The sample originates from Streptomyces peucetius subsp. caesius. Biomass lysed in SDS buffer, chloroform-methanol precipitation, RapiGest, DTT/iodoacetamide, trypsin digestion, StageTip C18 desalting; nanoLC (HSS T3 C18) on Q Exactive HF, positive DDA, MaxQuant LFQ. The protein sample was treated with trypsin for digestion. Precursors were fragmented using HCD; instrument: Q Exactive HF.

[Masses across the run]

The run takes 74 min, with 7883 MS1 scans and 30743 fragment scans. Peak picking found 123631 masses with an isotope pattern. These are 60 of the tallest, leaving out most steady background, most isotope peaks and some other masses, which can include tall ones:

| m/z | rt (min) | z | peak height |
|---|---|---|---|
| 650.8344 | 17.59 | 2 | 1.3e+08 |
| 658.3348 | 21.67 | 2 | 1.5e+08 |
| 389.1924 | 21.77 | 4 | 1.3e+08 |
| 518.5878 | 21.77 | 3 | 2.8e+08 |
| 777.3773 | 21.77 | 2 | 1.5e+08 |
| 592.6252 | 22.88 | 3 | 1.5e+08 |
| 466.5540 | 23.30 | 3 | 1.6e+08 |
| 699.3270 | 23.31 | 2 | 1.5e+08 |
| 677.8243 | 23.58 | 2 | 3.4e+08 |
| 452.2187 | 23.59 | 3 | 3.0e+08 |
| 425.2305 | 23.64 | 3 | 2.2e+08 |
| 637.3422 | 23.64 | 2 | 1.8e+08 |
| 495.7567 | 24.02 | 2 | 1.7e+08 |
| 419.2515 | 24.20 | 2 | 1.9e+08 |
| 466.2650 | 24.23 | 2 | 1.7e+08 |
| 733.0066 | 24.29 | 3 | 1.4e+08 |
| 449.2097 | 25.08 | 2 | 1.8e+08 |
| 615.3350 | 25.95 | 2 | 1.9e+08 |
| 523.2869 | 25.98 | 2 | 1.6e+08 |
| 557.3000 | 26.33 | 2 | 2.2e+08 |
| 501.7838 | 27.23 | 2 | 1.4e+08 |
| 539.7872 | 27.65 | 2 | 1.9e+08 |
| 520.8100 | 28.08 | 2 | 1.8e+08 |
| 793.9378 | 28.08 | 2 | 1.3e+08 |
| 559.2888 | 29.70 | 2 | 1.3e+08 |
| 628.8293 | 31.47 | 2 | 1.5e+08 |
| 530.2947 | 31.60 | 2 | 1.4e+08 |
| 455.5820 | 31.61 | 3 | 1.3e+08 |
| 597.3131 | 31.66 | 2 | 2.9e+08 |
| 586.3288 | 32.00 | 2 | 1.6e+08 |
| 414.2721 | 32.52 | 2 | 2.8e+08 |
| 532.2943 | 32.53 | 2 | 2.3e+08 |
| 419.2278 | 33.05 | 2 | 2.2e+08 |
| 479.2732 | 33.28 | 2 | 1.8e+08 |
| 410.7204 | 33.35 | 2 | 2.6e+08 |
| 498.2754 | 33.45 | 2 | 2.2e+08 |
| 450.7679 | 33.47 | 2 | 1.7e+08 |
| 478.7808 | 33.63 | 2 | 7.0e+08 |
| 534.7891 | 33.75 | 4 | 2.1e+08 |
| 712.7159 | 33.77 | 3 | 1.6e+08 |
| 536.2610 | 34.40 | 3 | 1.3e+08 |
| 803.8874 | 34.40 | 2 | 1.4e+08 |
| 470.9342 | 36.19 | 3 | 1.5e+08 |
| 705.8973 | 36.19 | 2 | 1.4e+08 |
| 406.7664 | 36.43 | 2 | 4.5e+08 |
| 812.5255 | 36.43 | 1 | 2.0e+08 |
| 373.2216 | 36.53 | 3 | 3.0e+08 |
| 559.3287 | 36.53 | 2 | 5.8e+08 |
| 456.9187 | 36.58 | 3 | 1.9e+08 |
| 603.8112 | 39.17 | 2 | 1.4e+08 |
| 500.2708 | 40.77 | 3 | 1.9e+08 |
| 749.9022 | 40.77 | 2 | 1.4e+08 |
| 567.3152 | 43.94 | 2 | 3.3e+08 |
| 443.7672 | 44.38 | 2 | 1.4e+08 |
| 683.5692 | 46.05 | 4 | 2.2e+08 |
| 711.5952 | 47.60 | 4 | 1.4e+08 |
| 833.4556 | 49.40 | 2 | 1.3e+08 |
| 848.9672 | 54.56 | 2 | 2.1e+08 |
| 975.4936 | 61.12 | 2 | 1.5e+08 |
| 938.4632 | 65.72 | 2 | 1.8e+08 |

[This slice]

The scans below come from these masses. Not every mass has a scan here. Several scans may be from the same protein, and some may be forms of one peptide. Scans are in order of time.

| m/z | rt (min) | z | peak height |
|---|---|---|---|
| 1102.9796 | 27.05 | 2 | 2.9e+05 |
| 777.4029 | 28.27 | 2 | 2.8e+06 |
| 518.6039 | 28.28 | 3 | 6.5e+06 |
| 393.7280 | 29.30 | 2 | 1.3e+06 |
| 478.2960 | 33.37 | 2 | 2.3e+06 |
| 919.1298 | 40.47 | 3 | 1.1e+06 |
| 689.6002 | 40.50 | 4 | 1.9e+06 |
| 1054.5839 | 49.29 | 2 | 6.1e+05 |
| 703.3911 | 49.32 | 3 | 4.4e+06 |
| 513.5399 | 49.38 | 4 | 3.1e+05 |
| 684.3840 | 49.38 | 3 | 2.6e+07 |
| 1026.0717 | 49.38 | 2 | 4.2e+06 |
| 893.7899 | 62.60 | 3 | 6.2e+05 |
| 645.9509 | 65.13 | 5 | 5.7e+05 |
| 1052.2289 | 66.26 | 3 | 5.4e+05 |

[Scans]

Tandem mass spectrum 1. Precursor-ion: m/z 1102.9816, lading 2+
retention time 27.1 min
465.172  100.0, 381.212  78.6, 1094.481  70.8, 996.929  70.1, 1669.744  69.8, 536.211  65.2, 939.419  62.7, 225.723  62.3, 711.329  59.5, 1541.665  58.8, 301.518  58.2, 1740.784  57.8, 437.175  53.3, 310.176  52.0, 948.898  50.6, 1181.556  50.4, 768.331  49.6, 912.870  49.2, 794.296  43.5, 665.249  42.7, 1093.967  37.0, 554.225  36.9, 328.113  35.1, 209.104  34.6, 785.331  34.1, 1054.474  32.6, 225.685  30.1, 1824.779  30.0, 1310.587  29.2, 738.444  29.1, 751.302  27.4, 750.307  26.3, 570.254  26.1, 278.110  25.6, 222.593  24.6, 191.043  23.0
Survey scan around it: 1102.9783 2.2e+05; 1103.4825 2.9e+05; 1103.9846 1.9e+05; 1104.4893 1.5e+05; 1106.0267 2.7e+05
Peptide call: no reliable match

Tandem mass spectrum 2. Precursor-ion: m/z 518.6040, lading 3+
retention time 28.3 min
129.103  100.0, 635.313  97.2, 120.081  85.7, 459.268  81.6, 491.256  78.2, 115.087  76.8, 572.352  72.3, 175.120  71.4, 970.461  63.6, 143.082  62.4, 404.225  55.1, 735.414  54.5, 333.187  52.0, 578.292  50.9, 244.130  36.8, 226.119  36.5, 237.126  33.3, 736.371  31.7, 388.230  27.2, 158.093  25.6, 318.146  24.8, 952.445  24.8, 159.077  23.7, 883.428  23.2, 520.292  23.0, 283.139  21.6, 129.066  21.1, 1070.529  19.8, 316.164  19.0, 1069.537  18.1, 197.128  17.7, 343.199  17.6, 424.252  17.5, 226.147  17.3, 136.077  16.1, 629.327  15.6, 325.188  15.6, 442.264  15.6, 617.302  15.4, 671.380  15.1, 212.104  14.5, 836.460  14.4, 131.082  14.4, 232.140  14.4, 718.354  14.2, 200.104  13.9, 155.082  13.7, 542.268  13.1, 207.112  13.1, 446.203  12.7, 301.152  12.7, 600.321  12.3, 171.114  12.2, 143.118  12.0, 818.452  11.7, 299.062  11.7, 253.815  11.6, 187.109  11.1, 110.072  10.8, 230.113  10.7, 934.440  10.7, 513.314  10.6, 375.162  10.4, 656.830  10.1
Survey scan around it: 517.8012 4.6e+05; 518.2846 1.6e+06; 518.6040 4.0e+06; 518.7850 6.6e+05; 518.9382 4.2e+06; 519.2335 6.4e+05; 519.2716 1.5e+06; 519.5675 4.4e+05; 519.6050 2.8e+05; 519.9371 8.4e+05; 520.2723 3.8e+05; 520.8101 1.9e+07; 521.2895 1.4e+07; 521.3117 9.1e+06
Peptide call: AAVDKVSFTGSSATGR (99%)
Labelled peaks: 115.087 = a2, 120.081 = imm. F, 131.082 = internal TG-28, 143.082 = b2, 143.118 = internal AV-28, 158.093 = y1-17, 159.077 = internal TG, 171.114 = internal AV, 175.120 = y1, 187.109 = internal VS, 212.104 = internal ATG-18, 230.113 = internal ATG, 232.140 = y2, 237.126 = y5-18^2, 244.130 = internal DK, 316.164 = y3-17, 333.187 = y3, 343.199 = internal VDK, 404.225 = y4, 442.264 = internal VDKV, 491.256 = y5, 578.292 = y6, 617.302 = y7-18, 635.313 = y7, 656.830 = y13^2, 671.380 = b7, 718.354 = y8-18, 736.371 = y8, 818.452 = b8, 883.428 = y9, 952.445 = y10-18, 970.461 = y10, 1069.537 = y11

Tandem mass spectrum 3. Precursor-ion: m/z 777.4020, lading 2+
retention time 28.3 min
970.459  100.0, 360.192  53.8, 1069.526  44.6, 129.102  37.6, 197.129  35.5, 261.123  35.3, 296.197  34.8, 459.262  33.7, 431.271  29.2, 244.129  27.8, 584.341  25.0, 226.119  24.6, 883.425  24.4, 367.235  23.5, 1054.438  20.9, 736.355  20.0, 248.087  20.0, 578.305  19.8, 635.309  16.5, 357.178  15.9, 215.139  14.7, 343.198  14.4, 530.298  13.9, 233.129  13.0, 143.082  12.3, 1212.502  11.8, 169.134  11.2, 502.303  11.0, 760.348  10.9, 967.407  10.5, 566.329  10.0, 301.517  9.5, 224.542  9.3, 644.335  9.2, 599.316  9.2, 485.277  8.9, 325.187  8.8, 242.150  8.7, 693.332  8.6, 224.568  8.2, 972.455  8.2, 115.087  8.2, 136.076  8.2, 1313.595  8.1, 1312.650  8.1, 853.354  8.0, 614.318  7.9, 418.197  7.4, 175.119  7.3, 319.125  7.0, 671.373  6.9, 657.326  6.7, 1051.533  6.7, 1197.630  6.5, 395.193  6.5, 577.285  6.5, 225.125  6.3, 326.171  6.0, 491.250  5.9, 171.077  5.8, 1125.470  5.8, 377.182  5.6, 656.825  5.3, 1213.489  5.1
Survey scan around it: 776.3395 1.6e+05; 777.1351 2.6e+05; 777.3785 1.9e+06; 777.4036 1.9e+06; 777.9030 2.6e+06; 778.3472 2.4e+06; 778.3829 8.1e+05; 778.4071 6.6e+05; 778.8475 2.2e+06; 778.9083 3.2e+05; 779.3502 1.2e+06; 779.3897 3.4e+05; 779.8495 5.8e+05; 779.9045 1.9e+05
Same neutral mass as scan 2, in a different charge state and at about the same time. Shared peaks include that scan's y1, y5, y7, y8, y9, y10, y11 and y13^2.
Peptide call: AAVDKVSFTGSSATGR (99%)
Labelled peaks: 115.087 = a2, 143.082 = b2, 175.119 = y1, 242.150 = b3, 343.198 = internal VDK, 357.178 = b4, 485.277 = b5, 491.250 = y5, 566.329 = b6-18, 584.341 = b6, 599.316 = y12^2, 635.309 = y7, 656.825 = y13^2, 657.326 = y13^2 13C, 671.373 = b7, 736.355 = y8, 883.425 = y9, 970.459 = y10, 1051.533 = y11-18, 1069.526 = y11, 1197.630 = y12, 1312.650 = y13
Likely also present: ELTSASNC(+57.02)DGFQAR [z=2] - 578.305 = y5, 693.332 = y6, 967.407 = y8, 1054.438 = y9, 1125.470 = y10, 1212.502 = y11

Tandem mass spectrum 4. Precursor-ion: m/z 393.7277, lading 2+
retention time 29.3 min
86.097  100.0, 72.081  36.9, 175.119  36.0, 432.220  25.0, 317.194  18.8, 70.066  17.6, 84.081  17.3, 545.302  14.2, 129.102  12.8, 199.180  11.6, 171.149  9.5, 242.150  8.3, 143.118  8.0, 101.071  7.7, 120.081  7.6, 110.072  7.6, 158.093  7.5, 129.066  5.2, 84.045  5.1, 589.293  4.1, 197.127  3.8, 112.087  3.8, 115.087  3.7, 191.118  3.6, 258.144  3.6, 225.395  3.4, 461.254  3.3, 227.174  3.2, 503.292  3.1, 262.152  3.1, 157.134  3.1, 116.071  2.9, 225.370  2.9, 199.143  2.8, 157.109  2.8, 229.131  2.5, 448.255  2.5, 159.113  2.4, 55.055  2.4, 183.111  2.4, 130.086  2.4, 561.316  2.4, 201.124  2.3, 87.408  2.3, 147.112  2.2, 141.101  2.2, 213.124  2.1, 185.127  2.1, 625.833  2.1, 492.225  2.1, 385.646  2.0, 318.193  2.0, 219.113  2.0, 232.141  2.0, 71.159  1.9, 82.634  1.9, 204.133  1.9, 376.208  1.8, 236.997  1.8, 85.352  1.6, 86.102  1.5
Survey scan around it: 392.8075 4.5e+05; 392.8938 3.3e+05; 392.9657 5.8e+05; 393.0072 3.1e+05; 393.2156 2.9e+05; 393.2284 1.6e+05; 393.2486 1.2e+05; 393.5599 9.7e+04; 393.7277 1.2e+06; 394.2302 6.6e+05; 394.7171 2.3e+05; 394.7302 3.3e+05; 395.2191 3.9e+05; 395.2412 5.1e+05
Peptide call: GALLDAAR (95%)
Labelled peaks: 86.097 = imm. L/I, 101.071 = a2, 112.087 = imm. R-17, 129.066 = b2, 157.109 = y1-18, 157.134 = internal AL-28, 158.093 = y1-17, 175.119 = y1, 185.127 = internal AL, 199.180 = internal LL-28, 227.174 = internal LL, 229.131 = y2-17, 242.150 = b3, 317.194 = y3, 432.220 = y4, 545.302 = y5

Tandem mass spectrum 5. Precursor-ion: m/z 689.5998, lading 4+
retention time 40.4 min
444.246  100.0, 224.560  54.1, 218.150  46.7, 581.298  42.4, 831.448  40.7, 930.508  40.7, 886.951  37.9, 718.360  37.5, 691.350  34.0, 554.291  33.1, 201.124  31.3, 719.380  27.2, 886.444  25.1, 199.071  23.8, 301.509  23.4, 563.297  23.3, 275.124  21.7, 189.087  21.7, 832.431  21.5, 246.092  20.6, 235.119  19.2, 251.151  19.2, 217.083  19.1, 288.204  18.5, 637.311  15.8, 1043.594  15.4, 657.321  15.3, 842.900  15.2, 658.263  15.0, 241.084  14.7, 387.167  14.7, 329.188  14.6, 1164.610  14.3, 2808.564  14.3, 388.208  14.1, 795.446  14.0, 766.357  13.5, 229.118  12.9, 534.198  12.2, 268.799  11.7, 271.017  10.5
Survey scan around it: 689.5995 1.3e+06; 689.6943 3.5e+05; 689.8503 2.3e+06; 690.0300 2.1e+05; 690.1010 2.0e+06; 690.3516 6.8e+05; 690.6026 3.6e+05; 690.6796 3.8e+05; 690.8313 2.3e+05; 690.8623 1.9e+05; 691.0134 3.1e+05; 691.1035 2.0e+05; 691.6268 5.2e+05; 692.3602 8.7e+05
Peptide call: LSEEFQLHPEQSTDAIVIHHPEAK (90%)
Protein: Methionine synthase (metH, A0ABY6I2M6)
Labelled peaks: 189.087 = internal ST, 199.071 = internal SE-18, 201.124 = b2, 217.083 = internal SE, 218.150 = y2, 235.119 = internal HP, 251.151 = internal LH, 275.124 = internal HH, 329.188 = y3-18, 388.208 = internal IHH, 444.246 = y4, 563.297 = y5-18, 581.298 = y5, 658.263 = internal PEQSTD, 718.360 = y6, 831.448 = y7, 886.444 = y16^2, 886.951 = y16^2 13C, 930.508 = y8, 1043.594 = y9

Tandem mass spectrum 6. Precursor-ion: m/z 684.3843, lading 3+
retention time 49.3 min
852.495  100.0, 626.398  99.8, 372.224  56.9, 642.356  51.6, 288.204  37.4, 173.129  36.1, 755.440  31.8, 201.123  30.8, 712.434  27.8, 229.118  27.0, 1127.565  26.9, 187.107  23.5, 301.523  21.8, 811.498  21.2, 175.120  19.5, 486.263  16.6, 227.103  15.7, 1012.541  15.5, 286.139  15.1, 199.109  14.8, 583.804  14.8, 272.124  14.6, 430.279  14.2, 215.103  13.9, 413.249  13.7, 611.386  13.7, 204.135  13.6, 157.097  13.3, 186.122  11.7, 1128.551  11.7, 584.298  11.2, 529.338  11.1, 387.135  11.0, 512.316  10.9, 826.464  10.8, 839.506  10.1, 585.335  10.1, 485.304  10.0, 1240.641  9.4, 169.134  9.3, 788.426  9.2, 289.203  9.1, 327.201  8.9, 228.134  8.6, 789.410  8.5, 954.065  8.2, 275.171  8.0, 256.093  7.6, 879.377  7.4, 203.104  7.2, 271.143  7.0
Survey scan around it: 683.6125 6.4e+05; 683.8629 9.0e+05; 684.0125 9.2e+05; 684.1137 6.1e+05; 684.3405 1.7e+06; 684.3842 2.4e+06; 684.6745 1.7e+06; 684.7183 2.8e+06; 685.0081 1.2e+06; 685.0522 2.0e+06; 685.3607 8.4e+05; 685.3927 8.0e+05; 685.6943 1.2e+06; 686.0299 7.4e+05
Peptide call: SIGKVGAVVLDC(+57.02)PEPVALAR (99%)
Labelled peaks: 157.097 = internal VG, 173.129 = a2, 175.120 = y1, 186.122 = internal GK, 199.109 = internal PE-28, 201.123 = b2, 227.103 = internal PE, 228.134 = internal VGA, 229.118 = internal LD, 327.201 = internal VGAV, 387.135 = internal C(+57.02)PE, 413.249 = y4-17, 430.279 = y4, 485.304 = b5, 512.316 = y5-17, 529.338 = y5, 626.398 = y6, 712.434 = b8, 755.440 = y7, 811.498 = b9, 852.495 = y8, 1012.541 = y9, 1127.565 = y10, 1240.641 = y11

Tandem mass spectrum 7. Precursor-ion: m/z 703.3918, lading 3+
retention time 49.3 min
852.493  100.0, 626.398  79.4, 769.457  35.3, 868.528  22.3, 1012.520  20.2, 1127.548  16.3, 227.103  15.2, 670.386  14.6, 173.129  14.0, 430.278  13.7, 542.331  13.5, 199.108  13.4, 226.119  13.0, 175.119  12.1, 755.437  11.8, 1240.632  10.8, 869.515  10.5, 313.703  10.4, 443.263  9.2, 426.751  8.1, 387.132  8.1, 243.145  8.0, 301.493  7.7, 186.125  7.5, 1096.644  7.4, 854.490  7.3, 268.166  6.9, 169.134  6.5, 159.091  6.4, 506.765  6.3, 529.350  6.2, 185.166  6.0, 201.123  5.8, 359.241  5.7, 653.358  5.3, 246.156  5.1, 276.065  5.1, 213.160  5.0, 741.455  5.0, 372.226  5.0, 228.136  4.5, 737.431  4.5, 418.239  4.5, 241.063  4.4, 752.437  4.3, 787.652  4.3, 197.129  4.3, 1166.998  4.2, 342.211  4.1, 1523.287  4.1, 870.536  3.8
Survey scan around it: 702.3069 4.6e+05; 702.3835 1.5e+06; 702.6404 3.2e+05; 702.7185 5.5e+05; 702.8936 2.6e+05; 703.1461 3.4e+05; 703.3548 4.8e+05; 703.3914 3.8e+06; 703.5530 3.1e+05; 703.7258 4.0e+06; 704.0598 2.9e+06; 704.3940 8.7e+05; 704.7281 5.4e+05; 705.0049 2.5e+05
Peptide call: SIGK(+57.02)VGAVVLDC(+57.02)PEPVALAR (40%); alternatively (+57.02)-SIGKVGAVVLDC(+57.02)PEPVALAR (30%)
These differ only in where the modification sits.
Labelled peaks (top candidate): 169.134 = internal PV-28, 173.129 = a2, 175.119 = y1, 185.166 = internal VL-28, 197.129 = internal PV, 199.108 = internal PE-28, 201.123 = b2, 213.160 = internal VL, 227.103 = internal PE, 228.136 = internal VGA, 243.145 = internal GK(+57.02), 246.156 = y2, 268.166 = internal PVA, 276.065 = internal DC(+57.02), 313.703 = y6^2, 342.211 = y3-17, 359.241 = y3, 387.132 = internal C(+57.02)PE, 418.239 = y8-17^2, 426.751 = y8^2, 430.278 = y4, 443.263 = b4, 506.765 = y9^2, 529.350 = y5, 542.331 = b5, 626.398 = y6, 653.358 = b7-17, 670.386 = b7, 737.431 = y7-18, 752.437 = b8-17, 755.437 = y7, 769.457 = b8, 852.493 = y8, 868.528 = b9, 1012.520 = y9, 1096.644 = b11, 1127.548 = y10, 1240.632 = y11

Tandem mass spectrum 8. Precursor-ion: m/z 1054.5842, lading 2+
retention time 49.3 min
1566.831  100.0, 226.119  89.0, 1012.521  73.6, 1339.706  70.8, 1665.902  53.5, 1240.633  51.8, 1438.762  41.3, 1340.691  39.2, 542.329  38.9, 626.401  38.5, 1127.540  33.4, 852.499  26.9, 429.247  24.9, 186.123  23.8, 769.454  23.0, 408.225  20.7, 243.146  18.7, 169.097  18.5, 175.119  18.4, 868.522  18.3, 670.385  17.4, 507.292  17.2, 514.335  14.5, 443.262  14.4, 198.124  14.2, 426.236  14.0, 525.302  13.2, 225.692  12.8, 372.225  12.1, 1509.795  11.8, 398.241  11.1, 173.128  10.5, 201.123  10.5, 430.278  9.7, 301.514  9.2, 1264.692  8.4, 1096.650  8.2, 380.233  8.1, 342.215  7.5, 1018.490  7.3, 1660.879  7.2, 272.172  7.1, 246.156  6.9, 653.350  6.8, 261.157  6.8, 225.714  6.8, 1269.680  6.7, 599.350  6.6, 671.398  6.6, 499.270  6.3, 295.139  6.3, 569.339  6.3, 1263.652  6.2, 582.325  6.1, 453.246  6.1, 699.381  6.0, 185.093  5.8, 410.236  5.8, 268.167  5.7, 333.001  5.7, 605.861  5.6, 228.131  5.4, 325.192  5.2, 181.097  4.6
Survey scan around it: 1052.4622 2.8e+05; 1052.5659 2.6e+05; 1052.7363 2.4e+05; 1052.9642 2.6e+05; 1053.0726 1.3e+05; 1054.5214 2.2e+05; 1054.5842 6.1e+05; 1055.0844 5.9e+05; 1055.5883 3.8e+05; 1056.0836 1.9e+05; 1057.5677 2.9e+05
Relative to scan 6, this peptide measures about 57.02 Da heavier. Shared peaks include that scan's b2, y1, y4, y6, y8, y9 and y11. Shifted by that mass: that scan's b5 to 542.329, b8 to 769.454, b9 to 868.522.
Peptide call: SIGK(+57.02)VGAVVLDC(+57.02)PEPVALAR (50%); alternatively (+57.02)-SIGKVGAVVLDC(+57.02)PEPVALAR (20%)
These differ only in where the modification sits.
Labelled peaks (top candidate): 173.128 = a2, 175.119 = y1, 201.123 = b2, 243.146 = internal GK(+57.02), 246.156 = y2, 268.167 = internal PVA, 342.215 = y3-17, 426.236 = b4-17, 430.278 = y4, 443.262 = b4, 514.335 = a5, 525.302 = b5-17, 542.329 = b5, 582.325 = b6-17, 599.350 = b6, 626.401 = y6, 653.350 = b7-17, 670.385 = b7, 769.454 = b8, 852.499 = y8, 868.522 = b9, 1012.521 = y9, 1096.650 = b11, 1127.540 = y10, 1240.633 = y11, 1339.706 = y12, 1438.762 = y13, 1509.795 = y14, 1566.831 = y15, 1660.879 = b16-18, 1665.902 = y16

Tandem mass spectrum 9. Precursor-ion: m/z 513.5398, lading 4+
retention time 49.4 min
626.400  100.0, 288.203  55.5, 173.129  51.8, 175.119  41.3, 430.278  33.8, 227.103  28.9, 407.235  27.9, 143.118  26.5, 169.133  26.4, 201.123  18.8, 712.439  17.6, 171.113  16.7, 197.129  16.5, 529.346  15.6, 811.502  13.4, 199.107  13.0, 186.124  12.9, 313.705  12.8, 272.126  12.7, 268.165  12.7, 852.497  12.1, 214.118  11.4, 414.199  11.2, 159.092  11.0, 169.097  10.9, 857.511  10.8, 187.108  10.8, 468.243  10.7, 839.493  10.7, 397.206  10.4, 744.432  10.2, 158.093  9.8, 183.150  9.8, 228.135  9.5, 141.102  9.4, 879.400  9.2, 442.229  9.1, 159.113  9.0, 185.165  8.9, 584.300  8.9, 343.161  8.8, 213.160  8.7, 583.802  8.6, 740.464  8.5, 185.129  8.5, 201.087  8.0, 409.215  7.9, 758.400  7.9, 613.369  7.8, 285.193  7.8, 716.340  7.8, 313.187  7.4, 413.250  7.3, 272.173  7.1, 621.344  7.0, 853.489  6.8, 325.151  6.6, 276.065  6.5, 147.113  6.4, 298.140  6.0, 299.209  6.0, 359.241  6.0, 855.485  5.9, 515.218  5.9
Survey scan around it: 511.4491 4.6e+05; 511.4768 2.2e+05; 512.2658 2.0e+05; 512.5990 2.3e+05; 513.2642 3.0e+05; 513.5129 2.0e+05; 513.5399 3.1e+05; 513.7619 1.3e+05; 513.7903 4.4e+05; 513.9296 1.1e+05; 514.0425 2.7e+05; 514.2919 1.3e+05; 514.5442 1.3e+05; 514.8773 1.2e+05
Same neutral mass as scan 6, in a different charge state and at about the same time. Shared peaks include scan 6's b2, b8, b9, y1, y4, y5, y6 and y8.
Peptide call: SIGKVGAVVLDC(+57.02)PEPVALAR (99%)
Labelled peaks: 158.093 = y1-17, 173.129 = a2, 175.119 = y1, 201.123 = b2, 228.135 = internal VGA, 268.165 = internal PVA, 285.193 = internal GKV, 299.209 = internal IGK, 313.705 = y6^2, 359.241 = y3, 413.250 = y4-17, 430.278 = y4, 529.346 = y5, 613.369 = b7, 626.400 = y6, 712.439 = b8, 811.502 = b9, 852.497 = y8

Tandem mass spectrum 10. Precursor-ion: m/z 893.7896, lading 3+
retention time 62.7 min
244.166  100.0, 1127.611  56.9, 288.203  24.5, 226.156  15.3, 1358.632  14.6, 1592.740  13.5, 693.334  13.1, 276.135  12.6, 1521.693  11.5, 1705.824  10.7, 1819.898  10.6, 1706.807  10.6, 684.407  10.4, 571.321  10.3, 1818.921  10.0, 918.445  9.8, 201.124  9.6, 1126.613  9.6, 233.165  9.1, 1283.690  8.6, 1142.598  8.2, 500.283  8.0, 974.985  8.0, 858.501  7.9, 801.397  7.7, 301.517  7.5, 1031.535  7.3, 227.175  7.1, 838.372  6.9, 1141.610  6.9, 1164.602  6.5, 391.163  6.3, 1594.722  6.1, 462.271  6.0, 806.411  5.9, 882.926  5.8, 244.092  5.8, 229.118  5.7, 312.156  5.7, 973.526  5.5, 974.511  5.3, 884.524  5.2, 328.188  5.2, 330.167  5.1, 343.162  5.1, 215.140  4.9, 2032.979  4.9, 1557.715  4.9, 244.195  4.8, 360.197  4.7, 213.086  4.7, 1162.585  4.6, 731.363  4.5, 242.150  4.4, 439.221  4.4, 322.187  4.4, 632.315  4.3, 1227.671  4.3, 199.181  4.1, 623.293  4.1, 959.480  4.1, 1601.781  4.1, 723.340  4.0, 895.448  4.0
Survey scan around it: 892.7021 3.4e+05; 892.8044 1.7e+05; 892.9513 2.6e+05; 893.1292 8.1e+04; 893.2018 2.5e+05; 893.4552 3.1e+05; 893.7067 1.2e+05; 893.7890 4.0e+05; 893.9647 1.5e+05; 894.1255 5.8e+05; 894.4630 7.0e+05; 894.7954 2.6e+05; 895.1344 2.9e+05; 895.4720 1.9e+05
Peptide call: AGFQDVLLAYPSADRAGFAELAGDPK (90%)
Labelled peaks: 226.156 = y2-18, 242.150 = internal LAG, 244.092 = internal AGD, 244.166 = y2, 276.135 = b3, 328.188 = internal DVL, 343.162 = internal QDV, 731.363 = b7, 801.397 = y16^2, 882.926 = y17^2, 918.445 = y18^2, 974.985 = y19^2, 1031.535 = y20^2, 1601.781 = y16

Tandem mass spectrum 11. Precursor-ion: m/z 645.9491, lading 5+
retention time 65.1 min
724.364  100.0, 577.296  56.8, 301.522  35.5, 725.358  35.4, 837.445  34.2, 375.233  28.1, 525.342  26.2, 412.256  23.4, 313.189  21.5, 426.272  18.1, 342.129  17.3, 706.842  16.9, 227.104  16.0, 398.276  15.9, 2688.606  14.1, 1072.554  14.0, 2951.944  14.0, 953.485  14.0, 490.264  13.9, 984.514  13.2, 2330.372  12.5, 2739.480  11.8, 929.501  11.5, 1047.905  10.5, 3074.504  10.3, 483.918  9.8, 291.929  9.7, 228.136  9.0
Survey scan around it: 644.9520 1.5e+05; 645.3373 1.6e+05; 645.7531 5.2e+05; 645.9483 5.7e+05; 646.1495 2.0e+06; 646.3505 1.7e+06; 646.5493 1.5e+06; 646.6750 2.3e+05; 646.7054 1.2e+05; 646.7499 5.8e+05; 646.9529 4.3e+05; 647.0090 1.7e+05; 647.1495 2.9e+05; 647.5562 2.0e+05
Peptide call: no peptide assigned

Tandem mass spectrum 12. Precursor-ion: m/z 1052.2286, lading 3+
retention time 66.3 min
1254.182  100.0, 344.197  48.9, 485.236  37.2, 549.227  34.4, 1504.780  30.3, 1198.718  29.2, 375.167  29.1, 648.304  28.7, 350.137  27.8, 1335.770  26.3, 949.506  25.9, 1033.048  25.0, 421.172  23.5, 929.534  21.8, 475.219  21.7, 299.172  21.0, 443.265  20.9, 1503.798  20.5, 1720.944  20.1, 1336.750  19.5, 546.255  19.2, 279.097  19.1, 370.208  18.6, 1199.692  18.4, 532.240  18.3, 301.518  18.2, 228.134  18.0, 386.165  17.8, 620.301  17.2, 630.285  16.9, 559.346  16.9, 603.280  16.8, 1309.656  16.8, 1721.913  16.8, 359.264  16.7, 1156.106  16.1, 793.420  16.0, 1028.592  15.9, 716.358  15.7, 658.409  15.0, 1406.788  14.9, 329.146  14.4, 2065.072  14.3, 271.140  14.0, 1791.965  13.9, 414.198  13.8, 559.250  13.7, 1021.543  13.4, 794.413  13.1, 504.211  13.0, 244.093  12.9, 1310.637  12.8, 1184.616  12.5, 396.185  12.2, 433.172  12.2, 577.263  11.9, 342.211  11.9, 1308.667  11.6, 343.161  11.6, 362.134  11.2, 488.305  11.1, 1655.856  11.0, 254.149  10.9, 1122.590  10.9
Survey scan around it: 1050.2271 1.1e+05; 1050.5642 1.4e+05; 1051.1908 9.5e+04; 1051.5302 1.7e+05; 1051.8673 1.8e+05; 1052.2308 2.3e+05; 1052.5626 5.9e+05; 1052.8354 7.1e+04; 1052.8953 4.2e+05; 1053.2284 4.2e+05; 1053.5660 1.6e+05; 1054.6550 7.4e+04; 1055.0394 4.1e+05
Peptide call: AAYDAGVPVFVGTDAGGSLAHGLVAAEVAELVK (90%)
Labelled peaks: 228.134 = internal AGV, 244.093 = internal DAG, 254.149 = internal GVP, 343.161 = internal DAGV, 344.197 = internal PVF, 350.137 = internal AYD, 359.264 = y3, 421.172 = b4, 443.265 = internal VPVF, 488.305 = y4, 549.227 = b6, 559.346 = y5, 620.301 = a7, 630.285 = b7-18, 648.304 = b7, 658.409 = y6, 929.534 = y9, 1028.592 = y10, 1033.048 = y22^2, 1156.106 = y24^2, 1184.616 = b26^2, 1198.718 = y12, 1254.182 = y26^2, 1335.770 = y13, 1406.788 = y14, 1504.780 = b32^2, 1720.944 = y18, 1791.965 = y19, 2065.072 = y22

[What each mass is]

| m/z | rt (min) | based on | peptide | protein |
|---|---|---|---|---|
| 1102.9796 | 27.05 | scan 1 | unknown | - |
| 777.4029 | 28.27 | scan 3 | AAVDKVSFTGSSATGR | - |
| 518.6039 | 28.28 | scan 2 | AAVDKVSFTGSSATGR | - |
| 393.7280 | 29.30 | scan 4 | GALLDAAR | - |
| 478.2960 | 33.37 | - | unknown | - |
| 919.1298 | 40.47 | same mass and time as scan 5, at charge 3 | LSEEFQLHPEQSTDAIVIHHPEAK | metH |
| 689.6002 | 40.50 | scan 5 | LSEEFQLHPEQSTDAIVIHHPEAK | metH |
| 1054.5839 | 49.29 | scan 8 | SIGK(+57.02)VGAVVLDC(+57.02)PEPVALAR (uncertain) | - |
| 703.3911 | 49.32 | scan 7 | SIGK(+57.02)VGAVVLDC(+57.02)PEPVALAR (only a guess) | - |
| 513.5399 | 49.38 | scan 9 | SIGKVGAVVLDC(+57.02)PEPVALAR | - |
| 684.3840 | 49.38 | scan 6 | SIGKVGAVVLDC(+57.02)PEPVALAR | - |
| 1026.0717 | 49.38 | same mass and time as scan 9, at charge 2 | SIGKVGAVVLDC(+57.02)PEPVALAR | - |
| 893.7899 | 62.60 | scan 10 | AGFQDVLLAYPSADRAGFAELAGDPK | - |
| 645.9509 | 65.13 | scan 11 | unknown | - |
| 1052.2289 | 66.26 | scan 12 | AAYDAGVPVFVGTDAGGSLAHGLVAAEVAELVK | - |